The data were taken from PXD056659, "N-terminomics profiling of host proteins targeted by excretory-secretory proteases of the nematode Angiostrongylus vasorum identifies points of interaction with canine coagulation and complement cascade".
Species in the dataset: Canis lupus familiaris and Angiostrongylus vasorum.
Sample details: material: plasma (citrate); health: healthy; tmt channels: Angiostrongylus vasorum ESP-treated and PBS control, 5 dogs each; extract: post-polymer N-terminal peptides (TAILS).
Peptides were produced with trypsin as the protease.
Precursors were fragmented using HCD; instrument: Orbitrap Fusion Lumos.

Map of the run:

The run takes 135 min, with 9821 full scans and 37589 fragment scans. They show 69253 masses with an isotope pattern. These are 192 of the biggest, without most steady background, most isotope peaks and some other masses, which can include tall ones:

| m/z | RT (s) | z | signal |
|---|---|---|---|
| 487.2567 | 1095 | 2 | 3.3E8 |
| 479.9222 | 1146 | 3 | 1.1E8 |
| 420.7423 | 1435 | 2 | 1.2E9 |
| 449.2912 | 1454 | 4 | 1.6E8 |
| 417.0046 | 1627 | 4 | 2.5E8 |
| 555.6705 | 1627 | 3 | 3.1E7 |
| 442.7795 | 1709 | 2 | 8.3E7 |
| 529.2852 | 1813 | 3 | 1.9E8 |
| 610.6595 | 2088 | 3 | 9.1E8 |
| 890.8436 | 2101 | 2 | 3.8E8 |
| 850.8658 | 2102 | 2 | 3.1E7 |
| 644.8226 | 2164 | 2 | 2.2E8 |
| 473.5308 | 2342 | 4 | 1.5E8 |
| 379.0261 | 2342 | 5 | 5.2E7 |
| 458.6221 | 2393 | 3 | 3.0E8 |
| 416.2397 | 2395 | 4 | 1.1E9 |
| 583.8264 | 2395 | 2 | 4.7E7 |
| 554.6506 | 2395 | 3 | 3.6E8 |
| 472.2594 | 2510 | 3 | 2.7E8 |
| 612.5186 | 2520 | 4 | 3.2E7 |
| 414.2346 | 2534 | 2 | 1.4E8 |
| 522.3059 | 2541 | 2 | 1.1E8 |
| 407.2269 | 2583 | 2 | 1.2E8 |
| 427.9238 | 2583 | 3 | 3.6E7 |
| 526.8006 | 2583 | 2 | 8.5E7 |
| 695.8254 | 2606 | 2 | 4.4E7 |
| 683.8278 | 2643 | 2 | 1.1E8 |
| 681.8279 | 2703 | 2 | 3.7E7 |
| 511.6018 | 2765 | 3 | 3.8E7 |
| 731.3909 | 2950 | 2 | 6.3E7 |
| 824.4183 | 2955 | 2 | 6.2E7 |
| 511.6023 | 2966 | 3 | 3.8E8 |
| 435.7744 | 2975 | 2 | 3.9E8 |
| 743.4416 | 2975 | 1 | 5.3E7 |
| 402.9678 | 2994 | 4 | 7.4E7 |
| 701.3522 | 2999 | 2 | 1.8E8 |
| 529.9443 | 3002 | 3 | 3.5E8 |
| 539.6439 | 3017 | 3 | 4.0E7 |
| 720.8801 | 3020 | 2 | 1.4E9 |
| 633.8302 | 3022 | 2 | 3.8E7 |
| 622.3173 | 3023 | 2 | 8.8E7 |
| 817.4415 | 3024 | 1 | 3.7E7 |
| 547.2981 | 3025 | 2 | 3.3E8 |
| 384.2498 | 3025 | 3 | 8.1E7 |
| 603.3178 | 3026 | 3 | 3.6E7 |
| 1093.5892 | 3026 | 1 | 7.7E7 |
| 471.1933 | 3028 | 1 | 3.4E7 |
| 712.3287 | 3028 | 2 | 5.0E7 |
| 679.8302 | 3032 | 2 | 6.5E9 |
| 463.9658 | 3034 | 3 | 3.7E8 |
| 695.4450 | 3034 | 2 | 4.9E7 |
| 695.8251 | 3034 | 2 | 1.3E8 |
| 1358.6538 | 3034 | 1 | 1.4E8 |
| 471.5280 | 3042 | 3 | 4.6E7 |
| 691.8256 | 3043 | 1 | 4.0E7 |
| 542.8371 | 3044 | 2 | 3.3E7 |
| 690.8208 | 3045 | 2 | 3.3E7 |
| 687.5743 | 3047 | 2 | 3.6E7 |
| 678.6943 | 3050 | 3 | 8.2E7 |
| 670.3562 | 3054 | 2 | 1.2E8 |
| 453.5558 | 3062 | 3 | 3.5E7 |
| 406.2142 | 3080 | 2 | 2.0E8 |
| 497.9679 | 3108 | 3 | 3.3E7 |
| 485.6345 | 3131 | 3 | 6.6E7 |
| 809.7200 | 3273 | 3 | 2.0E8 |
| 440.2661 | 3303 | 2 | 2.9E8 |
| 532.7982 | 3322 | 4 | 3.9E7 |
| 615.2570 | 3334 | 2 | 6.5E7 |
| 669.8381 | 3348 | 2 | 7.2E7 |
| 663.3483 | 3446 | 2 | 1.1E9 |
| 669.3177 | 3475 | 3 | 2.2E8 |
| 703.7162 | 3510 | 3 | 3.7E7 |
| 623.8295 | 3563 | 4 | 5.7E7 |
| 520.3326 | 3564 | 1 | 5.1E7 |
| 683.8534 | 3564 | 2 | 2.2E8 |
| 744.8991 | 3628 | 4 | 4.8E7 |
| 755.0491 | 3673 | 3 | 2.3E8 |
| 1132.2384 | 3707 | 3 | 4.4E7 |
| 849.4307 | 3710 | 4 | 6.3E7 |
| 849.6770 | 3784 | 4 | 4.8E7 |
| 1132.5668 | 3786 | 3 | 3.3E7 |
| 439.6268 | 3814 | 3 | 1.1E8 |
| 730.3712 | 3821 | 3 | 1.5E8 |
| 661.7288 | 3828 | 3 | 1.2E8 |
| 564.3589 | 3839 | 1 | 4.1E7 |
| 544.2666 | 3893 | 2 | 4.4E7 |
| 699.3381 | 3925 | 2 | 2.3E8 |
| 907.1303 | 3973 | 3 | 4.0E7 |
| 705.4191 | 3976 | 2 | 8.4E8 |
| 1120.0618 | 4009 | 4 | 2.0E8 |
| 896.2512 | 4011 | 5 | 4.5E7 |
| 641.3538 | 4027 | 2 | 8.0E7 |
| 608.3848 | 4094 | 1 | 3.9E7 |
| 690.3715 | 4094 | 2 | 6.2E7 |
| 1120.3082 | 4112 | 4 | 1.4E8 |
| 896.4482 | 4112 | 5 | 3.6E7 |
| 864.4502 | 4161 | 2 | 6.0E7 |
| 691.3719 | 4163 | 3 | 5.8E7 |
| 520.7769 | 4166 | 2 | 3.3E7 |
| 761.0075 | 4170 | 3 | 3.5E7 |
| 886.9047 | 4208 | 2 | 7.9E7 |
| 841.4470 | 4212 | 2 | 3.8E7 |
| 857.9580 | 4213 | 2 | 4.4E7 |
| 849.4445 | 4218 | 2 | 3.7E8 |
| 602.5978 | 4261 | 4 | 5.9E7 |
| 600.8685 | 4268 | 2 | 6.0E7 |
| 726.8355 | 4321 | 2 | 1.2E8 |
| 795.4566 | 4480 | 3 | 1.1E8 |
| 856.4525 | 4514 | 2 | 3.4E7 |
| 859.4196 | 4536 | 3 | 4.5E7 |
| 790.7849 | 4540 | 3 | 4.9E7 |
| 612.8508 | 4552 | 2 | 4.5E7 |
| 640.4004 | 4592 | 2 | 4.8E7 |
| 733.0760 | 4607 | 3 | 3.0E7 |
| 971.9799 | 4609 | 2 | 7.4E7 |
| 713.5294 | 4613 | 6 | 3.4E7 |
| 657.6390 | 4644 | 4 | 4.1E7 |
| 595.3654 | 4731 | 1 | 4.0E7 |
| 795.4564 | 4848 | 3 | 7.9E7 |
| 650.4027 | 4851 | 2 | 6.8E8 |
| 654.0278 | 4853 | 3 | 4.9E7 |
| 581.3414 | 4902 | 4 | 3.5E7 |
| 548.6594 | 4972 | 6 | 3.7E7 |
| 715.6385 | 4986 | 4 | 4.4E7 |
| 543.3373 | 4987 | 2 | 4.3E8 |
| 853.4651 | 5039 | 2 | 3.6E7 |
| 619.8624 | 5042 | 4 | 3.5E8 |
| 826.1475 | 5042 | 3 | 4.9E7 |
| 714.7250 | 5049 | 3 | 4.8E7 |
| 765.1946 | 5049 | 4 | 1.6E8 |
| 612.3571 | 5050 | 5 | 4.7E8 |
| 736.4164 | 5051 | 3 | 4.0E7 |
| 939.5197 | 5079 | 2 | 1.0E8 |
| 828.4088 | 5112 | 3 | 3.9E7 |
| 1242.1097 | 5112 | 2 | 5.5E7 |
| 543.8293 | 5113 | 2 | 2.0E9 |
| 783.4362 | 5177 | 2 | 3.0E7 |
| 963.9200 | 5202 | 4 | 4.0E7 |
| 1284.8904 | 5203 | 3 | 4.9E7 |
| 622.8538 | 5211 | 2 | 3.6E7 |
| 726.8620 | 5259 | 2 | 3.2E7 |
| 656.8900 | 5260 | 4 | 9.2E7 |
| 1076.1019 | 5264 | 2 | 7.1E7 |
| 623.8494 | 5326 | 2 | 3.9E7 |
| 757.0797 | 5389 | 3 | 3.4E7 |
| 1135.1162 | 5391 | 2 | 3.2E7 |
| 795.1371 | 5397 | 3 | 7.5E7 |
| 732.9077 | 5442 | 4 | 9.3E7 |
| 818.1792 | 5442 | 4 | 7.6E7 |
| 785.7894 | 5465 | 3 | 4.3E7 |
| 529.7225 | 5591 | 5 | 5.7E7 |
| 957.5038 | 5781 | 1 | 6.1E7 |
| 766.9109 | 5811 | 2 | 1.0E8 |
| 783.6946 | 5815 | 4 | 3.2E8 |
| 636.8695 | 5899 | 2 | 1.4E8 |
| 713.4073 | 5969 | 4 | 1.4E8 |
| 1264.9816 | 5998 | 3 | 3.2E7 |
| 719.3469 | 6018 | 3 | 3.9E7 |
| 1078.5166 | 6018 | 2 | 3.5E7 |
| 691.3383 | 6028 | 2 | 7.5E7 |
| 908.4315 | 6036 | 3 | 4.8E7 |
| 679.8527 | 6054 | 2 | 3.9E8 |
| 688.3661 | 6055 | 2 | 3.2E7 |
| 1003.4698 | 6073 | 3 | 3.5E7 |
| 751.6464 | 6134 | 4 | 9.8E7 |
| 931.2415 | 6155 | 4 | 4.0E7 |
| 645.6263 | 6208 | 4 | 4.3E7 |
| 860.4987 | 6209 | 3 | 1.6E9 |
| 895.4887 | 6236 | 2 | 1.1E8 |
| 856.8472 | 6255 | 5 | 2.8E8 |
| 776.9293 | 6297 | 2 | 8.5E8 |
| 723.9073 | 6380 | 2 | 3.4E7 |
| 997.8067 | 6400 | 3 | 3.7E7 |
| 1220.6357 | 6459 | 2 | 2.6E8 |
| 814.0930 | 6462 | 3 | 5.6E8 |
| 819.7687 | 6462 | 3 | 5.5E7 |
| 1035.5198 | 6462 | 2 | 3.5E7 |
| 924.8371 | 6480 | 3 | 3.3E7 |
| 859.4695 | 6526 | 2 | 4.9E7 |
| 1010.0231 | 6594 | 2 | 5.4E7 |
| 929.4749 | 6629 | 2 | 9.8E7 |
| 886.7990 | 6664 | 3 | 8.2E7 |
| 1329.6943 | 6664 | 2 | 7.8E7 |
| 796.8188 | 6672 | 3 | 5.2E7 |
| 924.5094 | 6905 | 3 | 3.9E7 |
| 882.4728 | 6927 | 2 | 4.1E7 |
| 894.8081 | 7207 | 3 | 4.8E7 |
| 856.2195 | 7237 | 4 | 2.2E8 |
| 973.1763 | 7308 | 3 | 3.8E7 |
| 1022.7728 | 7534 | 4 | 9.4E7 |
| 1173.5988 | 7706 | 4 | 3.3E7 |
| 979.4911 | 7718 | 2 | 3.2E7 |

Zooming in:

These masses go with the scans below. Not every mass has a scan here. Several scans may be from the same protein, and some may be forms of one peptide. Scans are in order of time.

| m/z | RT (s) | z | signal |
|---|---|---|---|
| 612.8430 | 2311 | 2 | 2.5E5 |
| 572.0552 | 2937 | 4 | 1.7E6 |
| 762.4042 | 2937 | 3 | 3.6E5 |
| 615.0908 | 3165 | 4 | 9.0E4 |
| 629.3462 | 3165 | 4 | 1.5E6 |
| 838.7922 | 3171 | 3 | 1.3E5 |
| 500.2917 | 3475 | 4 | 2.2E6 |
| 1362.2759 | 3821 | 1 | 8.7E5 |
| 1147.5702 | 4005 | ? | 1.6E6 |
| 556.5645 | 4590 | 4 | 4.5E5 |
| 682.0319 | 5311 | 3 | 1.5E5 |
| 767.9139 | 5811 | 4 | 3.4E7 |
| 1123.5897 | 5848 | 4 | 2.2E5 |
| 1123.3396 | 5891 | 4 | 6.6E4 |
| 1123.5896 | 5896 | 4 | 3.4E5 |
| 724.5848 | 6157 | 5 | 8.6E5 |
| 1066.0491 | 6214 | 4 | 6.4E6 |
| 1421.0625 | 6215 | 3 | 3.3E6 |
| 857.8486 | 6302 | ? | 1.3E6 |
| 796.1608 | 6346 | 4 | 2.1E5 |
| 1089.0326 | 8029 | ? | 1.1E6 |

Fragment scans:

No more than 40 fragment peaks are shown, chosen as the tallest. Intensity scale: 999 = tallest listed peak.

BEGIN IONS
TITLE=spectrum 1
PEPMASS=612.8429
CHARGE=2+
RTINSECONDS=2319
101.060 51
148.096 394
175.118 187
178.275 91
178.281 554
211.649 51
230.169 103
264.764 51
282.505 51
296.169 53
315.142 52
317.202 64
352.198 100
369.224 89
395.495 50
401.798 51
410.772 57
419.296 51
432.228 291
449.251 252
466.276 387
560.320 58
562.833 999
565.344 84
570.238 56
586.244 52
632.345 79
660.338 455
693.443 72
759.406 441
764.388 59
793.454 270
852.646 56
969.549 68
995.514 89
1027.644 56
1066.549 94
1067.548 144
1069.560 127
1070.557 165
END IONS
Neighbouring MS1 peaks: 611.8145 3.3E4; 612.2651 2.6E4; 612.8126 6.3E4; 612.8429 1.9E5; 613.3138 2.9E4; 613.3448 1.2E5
Matched peaks: 175.118: y1, 369.224: y3, 466.276: y4, 565.344: y5, 793.454: y6, 317.202: b1, 432.228: b2, 660.338: b3, 759.406: b4, 352.198: y3-NH3, 449.251: y4-NH3, 632.345: a3, 230.169: tag ion
Candidate sequences:
* (+229.16)-SDK(+100.02)VPPPR, probability 0.90

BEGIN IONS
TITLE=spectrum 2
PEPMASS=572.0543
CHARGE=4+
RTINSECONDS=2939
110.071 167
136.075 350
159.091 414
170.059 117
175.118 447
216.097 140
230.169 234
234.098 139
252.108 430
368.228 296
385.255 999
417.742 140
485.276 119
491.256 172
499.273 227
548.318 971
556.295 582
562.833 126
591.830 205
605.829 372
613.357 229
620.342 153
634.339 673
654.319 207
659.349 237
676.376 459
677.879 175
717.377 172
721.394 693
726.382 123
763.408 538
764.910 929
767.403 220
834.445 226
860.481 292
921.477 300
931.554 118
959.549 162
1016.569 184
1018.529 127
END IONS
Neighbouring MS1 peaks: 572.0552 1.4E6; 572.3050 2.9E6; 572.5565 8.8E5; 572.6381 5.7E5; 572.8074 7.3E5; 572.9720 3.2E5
Matched peaks: 175.118: y1, 385.255: y3, 548.318: y4, 676.376: y5, 763.408: y6, 834.445: y7, 921.477: y8, 1018.529: y9, 252.108: b3, 417.742: b6²⁺, 499.273: b7²⁺, 556.295: b8²⁺, 605.829: b9²⁺, 634.339: b10²⁺, 726.382: b12²⁺, 368.228: y3-NH3, 659.349: y5-NH3, 234.098: b3-H2O, 717.377: b12-H2O²⁺, 216.097: internal SQ, 860.481: internal PK(+229.16)QYN, 959.549: internal PK(+229.16)QYNV, 110.071: immonium H, 136.075: immonium Y, 230.169: tag ion
Candidate sequences:
* GGHPK(+229.16)QYNVGPSASQYPLR, probability 0.99

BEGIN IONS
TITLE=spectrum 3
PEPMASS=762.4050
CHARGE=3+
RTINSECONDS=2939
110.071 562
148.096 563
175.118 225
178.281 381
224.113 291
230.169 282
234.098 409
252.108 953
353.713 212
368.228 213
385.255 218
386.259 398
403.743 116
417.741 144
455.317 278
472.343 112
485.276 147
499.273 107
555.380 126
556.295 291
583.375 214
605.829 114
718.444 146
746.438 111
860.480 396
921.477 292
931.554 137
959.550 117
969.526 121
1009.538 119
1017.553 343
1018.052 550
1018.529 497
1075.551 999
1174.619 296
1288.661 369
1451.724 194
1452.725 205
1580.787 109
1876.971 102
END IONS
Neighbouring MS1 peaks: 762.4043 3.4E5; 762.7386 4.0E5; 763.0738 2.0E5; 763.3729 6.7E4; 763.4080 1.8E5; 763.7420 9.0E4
The same neutral mass as scan 2, at another charge and at about the same time. Recurring here: scan 2's b6²⁺, b7²⁺, b8²⁺, b9²⁺, y1, y3, y8 and y9.
Matched peaks: 175.118: y1, 385.255: y3, 921.477: y8, 1018.529: y9, 1075.551: y10, 1174.619: y11, 1288.661: y12, 1451.724: y13, 1017.553: y16²⁺, 252.108: b3, 353.713: b5²⁺, 417.741: b6²⁺, 499.273: b7²⁺, 556.295: b8²⁺, 605.829: b9²⁺, 368.228: y3-NH3, 234.098: b3-H2O, 224.113: a3, 455.317: internal PK(+229.16), 583.375: internal PK(+229.16)Q, 746.438: internal PK(+229.16)QY, 860.480: internal PK(+229.16)QYN, 959.550: internal PK(+229.16)QYNV, 110.071: immonium H, 230.169: tag ion, 1018.052: y16²⁺ iso1, 1452.725: y13 iso1
Candidate sequences:
* GGHPK(+229.16)QYNVGPSASQYPLR, probability 0.99

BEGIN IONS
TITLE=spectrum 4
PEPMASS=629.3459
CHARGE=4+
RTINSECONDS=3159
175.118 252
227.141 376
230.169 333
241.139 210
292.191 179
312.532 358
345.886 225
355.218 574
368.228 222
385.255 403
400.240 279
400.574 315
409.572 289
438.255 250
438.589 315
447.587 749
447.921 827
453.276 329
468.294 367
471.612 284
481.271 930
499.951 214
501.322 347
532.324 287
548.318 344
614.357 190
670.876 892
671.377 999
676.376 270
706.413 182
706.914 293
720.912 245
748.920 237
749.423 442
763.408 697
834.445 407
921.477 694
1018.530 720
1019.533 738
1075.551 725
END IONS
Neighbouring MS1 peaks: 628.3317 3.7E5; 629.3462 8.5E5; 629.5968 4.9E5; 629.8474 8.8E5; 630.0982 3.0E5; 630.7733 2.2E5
Compared with scan 3, this peptide measures about 229.16 Da heavier. Shared peaks include scan 3's y1, y3, y8, y9 and y10. Shifted by that mass, divided by the ion's charge: scan 3's b3 to 481.271, b5²⁺ to 468.294, b6²⁺ to 532.324, b8²⁺ to 670.876.
Matched peaks: 175.118: y1, 385.255: y3, 548.318: y4, 676.376: y5, 763.408: y6, 834.445: y7, 921.477: y8, 1018.530: y9, 1075.551: y10, 481.271: b3, 241.139: b3²⁺, 468.294: b5²⁺, 312.532: b5³⁺, 532.324: b6²⁺, 355.218: b6³⁺, 409.572: b7³⁺, 670.876: b8²⁺, 447.587: b8³⁺, 748.920: b10²⁺, 368.228: y3-NH3, 453.276: a3, 230.169: tag ion, 447.921: b8³⁺ iso1, 671.377: b8²⁺ iso1, 1019.533: y9 iso1
Candidate sequences:
* (+229.16)-GGHPK(+229.16)QYNVGPSASQYPLR, probability 0.99

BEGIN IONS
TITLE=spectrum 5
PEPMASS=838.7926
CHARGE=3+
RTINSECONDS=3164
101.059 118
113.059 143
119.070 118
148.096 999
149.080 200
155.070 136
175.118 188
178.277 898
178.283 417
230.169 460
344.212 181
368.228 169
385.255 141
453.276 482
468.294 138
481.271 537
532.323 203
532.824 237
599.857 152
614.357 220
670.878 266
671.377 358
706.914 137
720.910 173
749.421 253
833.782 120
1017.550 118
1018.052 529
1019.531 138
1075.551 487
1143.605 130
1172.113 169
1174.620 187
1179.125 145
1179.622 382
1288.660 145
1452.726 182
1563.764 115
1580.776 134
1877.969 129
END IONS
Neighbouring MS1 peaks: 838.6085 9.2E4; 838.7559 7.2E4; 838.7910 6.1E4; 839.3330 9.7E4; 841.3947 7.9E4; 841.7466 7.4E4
The same neutral mass as scan 4, at another charge and at about the same time. Shared peaks include that scan's b3, b5²⁺, b6²⁺, b8²⁺, y1, y3 and y10.
Matched peaks: 175.118: y1, 385.255: y3, 1075.551: y10, 1174.620: y11, 1288.660: y12, 1017.550: y16²⁺, 344.212: b2, 481.271: b3, 468.294: b5²⁺, 532.323: b6²⁺, 670.878: b8²⁺, 368.228: y3-NH3, 453.276: a3, 230.169: tag ion, 532.824: b6²⁺ iso1, 671.377: b8²⁺ iso1
Candidate sequences:
* (+229.16)-GGHPK(+229.16)QYNVGPSASQYPLR, probability 0.99

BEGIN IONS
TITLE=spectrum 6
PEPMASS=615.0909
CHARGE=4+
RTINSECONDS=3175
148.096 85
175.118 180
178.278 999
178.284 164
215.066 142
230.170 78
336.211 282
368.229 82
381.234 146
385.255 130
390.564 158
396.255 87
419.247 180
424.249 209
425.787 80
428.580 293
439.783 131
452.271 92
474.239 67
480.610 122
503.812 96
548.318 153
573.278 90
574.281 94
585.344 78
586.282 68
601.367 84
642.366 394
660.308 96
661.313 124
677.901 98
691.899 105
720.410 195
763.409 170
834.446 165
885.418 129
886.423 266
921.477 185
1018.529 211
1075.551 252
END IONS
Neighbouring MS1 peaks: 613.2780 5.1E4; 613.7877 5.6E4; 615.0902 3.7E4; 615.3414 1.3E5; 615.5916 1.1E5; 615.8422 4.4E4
Relative to scan 4, this peptide measures about 57.02 Da lighter. The two peak together, so the shorter may have broken off the longer in the ion source. Recurring here: scan 4's y1, y3, y4, y6, y7, y8, y9 and y10. Shifted by that mass, divided by the ion's charge: that scan's b3 to 424.249 (b2 here), b5²⁺ to 439.783 (b4²⁺ here), b6²⁺ to 503.812 (b5²⁺ here), b6³⁺ to 336.211 (b5³⁺ here), b7³⁺ to 390.564 (b6³⁺ here).
Matched peaks: 175.118: y1, 385.255: y3, 548.318: y4, 763.409: y6, 834.446: y7, 921.477: y8, 1018.529: y9, 1075.551: y10, 424.249: b2, 439.783: b4²⁺, 503.812: b5²⁺, 336.211: b5³⁺, 585.344: b6²⁺, 390.564: b6³⁺, 642.366: b7²⁺, 428.580: b7³⁺, 691.899: b8²⁺, 720.410: b9²⁺, 480.610: b9³⁺, 368.229: y3-NH3, 396.255: a2, 230.170: tag ion
Candidate sequences:
* (+229.16)-GHPK(+229.16)QYNVGPSASQYPLR, probability 0.99

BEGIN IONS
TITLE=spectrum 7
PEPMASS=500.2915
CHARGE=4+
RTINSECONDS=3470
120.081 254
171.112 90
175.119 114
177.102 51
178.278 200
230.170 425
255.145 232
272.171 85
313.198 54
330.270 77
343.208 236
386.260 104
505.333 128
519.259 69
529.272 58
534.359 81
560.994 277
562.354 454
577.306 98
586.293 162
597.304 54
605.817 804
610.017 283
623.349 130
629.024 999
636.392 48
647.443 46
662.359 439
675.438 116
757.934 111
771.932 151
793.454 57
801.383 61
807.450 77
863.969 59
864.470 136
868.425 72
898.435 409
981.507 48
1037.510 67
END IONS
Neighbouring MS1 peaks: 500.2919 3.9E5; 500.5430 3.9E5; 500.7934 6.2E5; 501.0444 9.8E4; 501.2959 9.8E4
Matched peaks: 175.119: y1, 272.171: y2, 343.208: y3, 529.272: y5, 586.293: y6, 801.383: y8, 898.435: y9, 577.306: y11²⁺, 605.817: y12²⁺, 662.359: y13²⁺, 560.994: y14³⁺, 610.017: y15³⁺, 629.024: y16³⁺, 171.112: b2, 675.438: b4, 255.145: y2-NH3, 1037.510: y10-NH3, 519.259: y10-NH3²⁺, 597.304: y12-NH3²⁺, 647.443: a4, 313.198: internal GVR, 505.333: internal FK(+229.16), 562.354: internal GFK(+229.16), 120.081: immonium F, 230.170: tag ion
Candidate sequences:
* IGFK(+229.16)LGVRPSQGGEAPR, probability 0.99

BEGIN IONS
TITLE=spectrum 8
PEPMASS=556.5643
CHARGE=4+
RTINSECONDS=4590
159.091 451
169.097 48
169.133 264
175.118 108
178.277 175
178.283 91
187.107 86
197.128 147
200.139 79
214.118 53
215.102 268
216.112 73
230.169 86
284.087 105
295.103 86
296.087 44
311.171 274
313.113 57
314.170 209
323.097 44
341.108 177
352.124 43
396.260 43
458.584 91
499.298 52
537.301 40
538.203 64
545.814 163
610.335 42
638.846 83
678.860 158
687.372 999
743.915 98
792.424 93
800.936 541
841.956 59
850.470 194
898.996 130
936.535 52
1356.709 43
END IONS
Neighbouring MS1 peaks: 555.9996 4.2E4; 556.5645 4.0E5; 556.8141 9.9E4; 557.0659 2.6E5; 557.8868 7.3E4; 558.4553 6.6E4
Matched peaks: 175.118: y1, 499.298: y4, 545.814: y9²⁺, 610.335: y10²⁺, 638.846: y11²⁺, 687.372: y12²⁺, 458.584: y12³⁺, 743.915: y13²⁺, 800.936: y14²⁺, 850.470: y15²⁺, 898.996: y16²⁺, 215.102: b2, 314.170: b3, 936.535: y8-NH3, 537.301: y9-NH3²⁺, 1356.709: y12-NH3, 678.860: y12-NH3²⁺, 792.424: y14-NH3²⁺, 841.956: y15-NH3²⁺, 187.107: a2, 169.133: internal PV-CO, 197.128: internal PV, 214.118: internal VN, 311.171: internal PVN
Candidate sequences:
* VDVIPVNLPGEHGQRLPINR, probability 0.99

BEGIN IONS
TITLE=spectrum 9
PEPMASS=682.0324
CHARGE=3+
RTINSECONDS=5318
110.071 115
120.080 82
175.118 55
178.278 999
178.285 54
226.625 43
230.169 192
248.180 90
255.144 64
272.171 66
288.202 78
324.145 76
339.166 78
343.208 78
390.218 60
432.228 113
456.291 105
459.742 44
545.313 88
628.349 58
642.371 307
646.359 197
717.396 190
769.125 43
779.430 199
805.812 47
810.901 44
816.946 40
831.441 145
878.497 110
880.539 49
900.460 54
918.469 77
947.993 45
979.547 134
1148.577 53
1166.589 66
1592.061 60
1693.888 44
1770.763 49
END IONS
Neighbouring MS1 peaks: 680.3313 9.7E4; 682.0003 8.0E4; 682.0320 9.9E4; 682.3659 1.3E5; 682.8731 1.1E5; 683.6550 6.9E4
Matched peaks: 175.118: y1, 272.171: y2, 343.208: y3, 456.291: y4, 642.371: y5, 779.430: y6, 390.218: y6²⁺, 878.497: y7, 979.547: y8, 432.228: b2, 545.313: b3, 646.359: b4, 717.396: b5, 831.441: b6, 918.469: b7, 1166.589: b9, 255.144: y2-NH3, 628.349: b4-H2O, 900.460: b7-H2O, 1148.577: b9-H2O, 324.145: internal HW, 110.071: immonium H, 120.080: immonium F, 230.169: tag ion
Candidate sequences:
* (+229.16)-SDITANSFTVHWIAPR, probability 0.99

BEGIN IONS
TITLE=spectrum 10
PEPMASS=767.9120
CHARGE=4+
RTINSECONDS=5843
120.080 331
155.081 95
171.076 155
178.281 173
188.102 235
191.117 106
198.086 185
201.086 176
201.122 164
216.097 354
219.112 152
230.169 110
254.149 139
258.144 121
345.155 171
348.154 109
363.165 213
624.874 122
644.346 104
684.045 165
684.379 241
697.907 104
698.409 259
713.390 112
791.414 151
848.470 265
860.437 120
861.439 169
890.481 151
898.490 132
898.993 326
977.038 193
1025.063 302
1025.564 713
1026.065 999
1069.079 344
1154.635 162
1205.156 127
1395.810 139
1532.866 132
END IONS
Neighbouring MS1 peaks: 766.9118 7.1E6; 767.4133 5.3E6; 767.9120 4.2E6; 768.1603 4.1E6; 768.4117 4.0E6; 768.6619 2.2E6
Matched peaks: 644.346: y6, 791.414: y7, 890.481: y8, 697.907: y10²⁺, 898.490: y13²⁺, 1025.063: y16²⁺, 216.097: b2, 363.165: b3, 198.086: b2-H2O, 345.155: b3-H2O, 188.102: a2, 254.149: internal PGV, 258.144: internal VTG, 348.154: internal FAE, 120.080: immonium F, 230.169: tag ion, 1025.564: y16²⁺ iso1, 1026.065: y16²⁺ iso2
Candidate sequences:
* NTFAEVTGLSPGVTYHFK(+229.16)VFAVNQGR, probability 0.90

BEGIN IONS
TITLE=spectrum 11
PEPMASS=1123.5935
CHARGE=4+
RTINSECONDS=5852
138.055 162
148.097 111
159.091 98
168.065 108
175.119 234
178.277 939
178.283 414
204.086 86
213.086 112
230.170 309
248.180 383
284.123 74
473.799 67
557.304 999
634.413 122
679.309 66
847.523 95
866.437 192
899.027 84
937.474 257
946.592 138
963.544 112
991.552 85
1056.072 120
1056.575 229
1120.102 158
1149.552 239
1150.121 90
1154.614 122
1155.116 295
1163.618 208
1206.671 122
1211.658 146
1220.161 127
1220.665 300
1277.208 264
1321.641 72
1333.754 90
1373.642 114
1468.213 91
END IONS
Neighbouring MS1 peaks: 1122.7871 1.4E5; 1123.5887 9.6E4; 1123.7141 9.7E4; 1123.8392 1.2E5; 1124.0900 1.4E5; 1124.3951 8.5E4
Matched peaks: 175.119: y1, 557.304: y5, 866.437: y8, 937.474: y9, 1149.552: y11, 1321.641: y13, 991.552: b13²⁺, 1056.072: b14²⁺, 1120.102: b15²⁺, 1163.618: b16²⁺, 1220.161: b17²⁺, 1154.614: b16-H2O²⁺, 1155.116: b16-NH3²⁺, 1211.658: b17-NH3²⁺, 213.086: internal PD, 284.123: internal APD, 230.170: tag ion, 1056.575: b14²⁺ iso1, 1220.665: b17²⁺ iso1
Candidate sequences:
* (+229.16)-K(+229.16)YIVNVYQISEEGEQSLILSTSQTTAPDAPPDPAVDR selected as M+1, probability 0.90

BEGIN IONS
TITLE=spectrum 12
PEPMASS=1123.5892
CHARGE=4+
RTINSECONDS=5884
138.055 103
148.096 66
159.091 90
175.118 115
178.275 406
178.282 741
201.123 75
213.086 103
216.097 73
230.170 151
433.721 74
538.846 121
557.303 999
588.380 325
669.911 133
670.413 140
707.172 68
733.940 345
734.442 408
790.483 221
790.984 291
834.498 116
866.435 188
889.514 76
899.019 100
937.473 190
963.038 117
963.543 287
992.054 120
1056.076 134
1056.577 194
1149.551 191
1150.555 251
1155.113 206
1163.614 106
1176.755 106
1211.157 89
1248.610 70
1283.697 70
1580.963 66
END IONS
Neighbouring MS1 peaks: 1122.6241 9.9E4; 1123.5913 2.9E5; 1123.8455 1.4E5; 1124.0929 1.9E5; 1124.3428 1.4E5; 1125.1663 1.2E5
Matched peaks: 175.118: y1, 557.303: y5, 866.435: y8, 433.721: y8²⁺, 937.473: y9, 1149.551: y11, 538.846: b5²⁺, 588.380: b6²⁺, 669.911: b7²⁺, 733.940: b8²⁺, 790.483: b9²⁺, 963.038: b12²⁺, 1056.076: b14²⁺, 1163.614: b16²⁺, 889.514: b11-H2O²⁺, 1155.113: b16-NH3²⁺, 1211.157: b17-H2O²⁺, 201.123: internal IS, 213.086: internal PD, 216.097: internal QS, 230.170: tag ion, 670.413: b7²⁺ iso1, 734.442: b8²⁺ iso1, 790.984: b9²⁺ iso1, 963.543: b12²⁺ iso1, 1056.577: b14²⁺ iso1, 1150.555: y11 iso1
Candidate sequences:
* (+229.16)-K(+229.16)YIVNVYQISEEGEQSLILSTSQTTAPDAPPDPAVDR selected as M+1, probability 0.90

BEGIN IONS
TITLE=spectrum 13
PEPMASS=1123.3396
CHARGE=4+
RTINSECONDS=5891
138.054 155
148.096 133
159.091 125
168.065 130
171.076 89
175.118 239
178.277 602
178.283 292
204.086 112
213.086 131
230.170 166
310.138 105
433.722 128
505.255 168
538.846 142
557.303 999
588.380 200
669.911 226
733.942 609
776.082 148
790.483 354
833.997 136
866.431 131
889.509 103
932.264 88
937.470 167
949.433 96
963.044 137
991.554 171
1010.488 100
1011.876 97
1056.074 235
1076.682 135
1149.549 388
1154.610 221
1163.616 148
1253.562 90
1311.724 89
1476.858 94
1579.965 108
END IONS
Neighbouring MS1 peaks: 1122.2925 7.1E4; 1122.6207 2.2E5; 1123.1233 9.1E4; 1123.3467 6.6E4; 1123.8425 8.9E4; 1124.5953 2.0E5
Matched peaks: 175.118: y1, 557.303: y5, 866.431: y8, 433.722: y8²⁺, 937.470: y9, 1149.549: y11, 1076.682: b5, 538.846: b5²⁺, 588.380: b6²⁺, 669.911: b7²⁺, 733.942: b8²⁺, 1579.965: b9, 790.483: b9²⁺, 833.997: b10²⁺, 963.044: b12²⁺, 991.554: b13²⁺, 1056.074: b14²⁺, 1163.616: b16²⁺, 889.509: b11-H2O²⁺, 1154.610: b16-H2O²⁺, 213.086: internal PD, 310.138: internal PPD, 230.170: tag ion
Candidate sequences:
* (+229.16)-K(+229.16)YIVNVYQISEEGEQSLILSTSQTTAPDAPPDPAVDR, probability 0.90

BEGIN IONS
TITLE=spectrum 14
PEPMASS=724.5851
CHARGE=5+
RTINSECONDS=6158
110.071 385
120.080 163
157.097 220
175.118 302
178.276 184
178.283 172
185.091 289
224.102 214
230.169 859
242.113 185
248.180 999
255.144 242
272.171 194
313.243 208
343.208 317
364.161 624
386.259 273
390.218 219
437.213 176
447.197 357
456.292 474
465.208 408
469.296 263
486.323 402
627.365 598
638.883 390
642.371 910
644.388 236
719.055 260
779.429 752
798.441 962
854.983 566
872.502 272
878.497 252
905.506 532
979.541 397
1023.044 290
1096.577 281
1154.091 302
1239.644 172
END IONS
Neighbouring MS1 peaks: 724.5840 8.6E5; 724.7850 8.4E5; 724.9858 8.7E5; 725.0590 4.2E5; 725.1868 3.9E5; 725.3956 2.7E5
Compared with scan 9, this peptide measures about 1574.81 Da heavier. The peaks in common include that scan's y2, y3, y4, y5, y6, y6²⁺, y7 and y8.
Matched peaks: 175.118: y1, 272.171: y2, 343.208: y3, 456.292: y4, 642.371: y5, 779.429: y6, 390.218: y6²⁺, 878.497: y7, 979.541: y8, 255.144: y2-NH3, 224.102: internal PSG-H2O, 242.113: internal PSG, 110.071: immonium H, 120.080: immonium F, 230.169: tag ion
Candidate sequences:
* (+229.16)-QK(+229.16)TGLDSPSGIDFSDITANSFTVHWIAPR, probability 0.90

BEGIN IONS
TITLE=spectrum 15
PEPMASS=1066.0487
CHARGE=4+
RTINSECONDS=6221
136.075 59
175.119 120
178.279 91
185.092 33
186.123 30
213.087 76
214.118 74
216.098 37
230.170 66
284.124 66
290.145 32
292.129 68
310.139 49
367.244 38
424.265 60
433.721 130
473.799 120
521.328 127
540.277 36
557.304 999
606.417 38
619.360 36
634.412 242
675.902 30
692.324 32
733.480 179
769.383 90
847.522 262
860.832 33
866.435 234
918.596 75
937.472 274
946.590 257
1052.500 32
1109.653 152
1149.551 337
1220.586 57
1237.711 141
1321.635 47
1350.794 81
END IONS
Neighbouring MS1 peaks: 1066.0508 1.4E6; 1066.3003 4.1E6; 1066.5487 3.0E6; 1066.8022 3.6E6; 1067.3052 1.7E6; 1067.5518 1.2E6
Against scan 13, this peptide measures about 229.16 Da lighter. The peaks in common include that scan's y1, y5, y8, y8²⁺, y9 and y11. Moved by the same mass, divided by the ion's charge: scan 13's b5 to 847.522, b5²⁺ to 424.265, b6²⁺ to 473.799, b8²⁺ to 619.360, b9 to 1350.794.
Matched peaks: 175.119: y1, 290.145: y2, 557.304: y5, 769.383: y7, 866.435: y8, 433.721: y8²⁺, 937.472: y9, 1052.500: y10, 1149.551: y11, 1220.586: y12, 1321.635: y13, 521.328: b2, 634.412: b3, 733.480: b4, 367.244: b4²⁺, 847.522: b5, 424.265: b5²⁺, 946.590: b6, 473.799: b6²⁺, 1109.653: b7, 1237.711: b8, 619.360: b8²⁺, 1350.794: b9, 675.902: b9²⁺, 540.277: y5-NH3, 606.417: a3, 918.596: a6, 185.092: internal PD-CO, 186.123: internal VN-CO, 213.087: internal PD, 214.118: internal VN, 216.098: internal QS, 284.124: internal APD, 292.129: internal YQ, 310.139: internal PPD, 136.075: immonium Y, 230.170: tag ion
Candidate sequences:
* K(+229.16)YIVNVYQISEEGEQSLILSTSQTTAPDAPPDPAVDR, probability 0.99

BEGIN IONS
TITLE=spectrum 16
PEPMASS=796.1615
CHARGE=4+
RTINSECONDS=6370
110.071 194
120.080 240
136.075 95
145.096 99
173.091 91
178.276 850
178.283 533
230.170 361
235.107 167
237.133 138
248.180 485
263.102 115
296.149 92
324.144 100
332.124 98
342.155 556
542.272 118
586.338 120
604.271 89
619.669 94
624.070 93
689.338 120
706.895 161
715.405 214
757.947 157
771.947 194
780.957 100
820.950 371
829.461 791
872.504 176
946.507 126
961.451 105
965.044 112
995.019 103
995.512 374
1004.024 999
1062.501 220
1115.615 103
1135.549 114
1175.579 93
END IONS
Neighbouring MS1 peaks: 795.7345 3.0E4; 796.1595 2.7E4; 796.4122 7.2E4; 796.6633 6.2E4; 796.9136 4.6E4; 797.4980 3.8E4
Matched peaks: 342.155: y2, 542.272: y4, 689.338: y5, 961.451: y8, 1062.501: y9, 1175.579: y10, 715.405: b10²⁺, 771.947: b11²⁺, 829.461: b12²⁺, 946.507: b14²⁺, 1004.024: b15²⁺, 324.144: y2-H2O, 586.338: b7-NH3²⁺, 706.895: b10-NH3²⁺, 820.950: b12-NH3²⁺, 995.019: b15-H2O²⁺, 995.512: b15-NH3²⁺, 145.096: internal TA-CO, 173.091: internal TA, 235.107: internal FS, 237.133: internal VH, 263.102: internal DF, 110.071: immonium H, 120.080: immonium F, 230.170: tag ion
Candidate sequences:
* (+229.16)-QK(+229.16)TGLDSPSGIDFSDITANSFTVHW, probability 0.90

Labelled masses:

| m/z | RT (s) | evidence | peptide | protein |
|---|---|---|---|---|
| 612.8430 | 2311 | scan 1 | (+229.16)-SDK(+100.02)VPPPR | FN1 |
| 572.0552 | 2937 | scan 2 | GGHPK(+229.16)QYNVGPSASQYPLR | FN1 |
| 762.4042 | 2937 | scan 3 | GGHPK(+229.16)QYNVGPSASQYPLR | FN1 |
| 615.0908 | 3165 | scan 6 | (+229.16)-GHPK(+229.16)QYNVGPSASQYPLR | FN1 |
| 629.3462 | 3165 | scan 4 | (+229.16)-GGHPK(+229.16)QYNVGPSASQYPLR | FN1 |
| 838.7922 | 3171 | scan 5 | (+229.16)-GGHPK(+229.16)QYNVGPSASQYPLR | FN1 |
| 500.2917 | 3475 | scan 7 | IGFK(+229.16)LGVRPSQGGEAPR | FN1 |
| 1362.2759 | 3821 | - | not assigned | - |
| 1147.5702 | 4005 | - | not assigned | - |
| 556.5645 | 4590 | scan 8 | VDVIPVNLPGEHGQRLPINR | FN1 |
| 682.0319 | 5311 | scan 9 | (+229.16)-SDITANSFTVHWIAPR | FN1 |
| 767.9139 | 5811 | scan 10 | NTFAEVTGLSPGVTYHFK(+229.16)VFAVNQGR | FN1 |
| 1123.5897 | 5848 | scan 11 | (+229.16)-K(+229.16)YIVNVYQISEEGEQSLILSTSQTTAPDAPPDPAVDR selected as M+1 | FN1 |
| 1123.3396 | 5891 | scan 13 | (+229.16)-K(+229.16)YIVNVYQISEEGEQSLILSTSQTTAPDAPPDPAVDR | FN1 |
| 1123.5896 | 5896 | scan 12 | (+229.16)-K(+229.16)YIVNVYQISEEGEQSLILSTSQTTAPDAPPDPAVDR selected as M+1 | FN1 |
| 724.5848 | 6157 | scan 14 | (+229.16)-QK(+229.16)TGLDSPSGIDFSDITANSFTVHWIAPR | FN1 |
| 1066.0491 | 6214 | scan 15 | K(+229.16)YIVNVYQISEEGEQSLILSTSQTTAPDAPPDPAVDR | FN1 |
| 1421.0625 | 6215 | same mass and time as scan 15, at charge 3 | K(+229.16)YIVNVYQISEEGEQSLILSTSQTTAPDAPPDPAVDR | FN1 |
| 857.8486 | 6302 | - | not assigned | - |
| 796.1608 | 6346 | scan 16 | (+229.16)-QK(+229.16)TGLDSPSGIDFSDITANSFTVHW | FN1 |
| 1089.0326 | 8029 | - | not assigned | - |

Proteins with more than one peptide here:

- Scans 1, 2, 3, 4, 5, 6, 7, 8, 9, 10, 11, 12, 13, 14, 15 and 16: 10 peptides of Fibronectin (FN1, Q28275, Canis lupus). These scans cover residues 749-785, 868-875, 903-948, 1000-1018, 1077-1093 and 1409-1437 of its 2208 residues.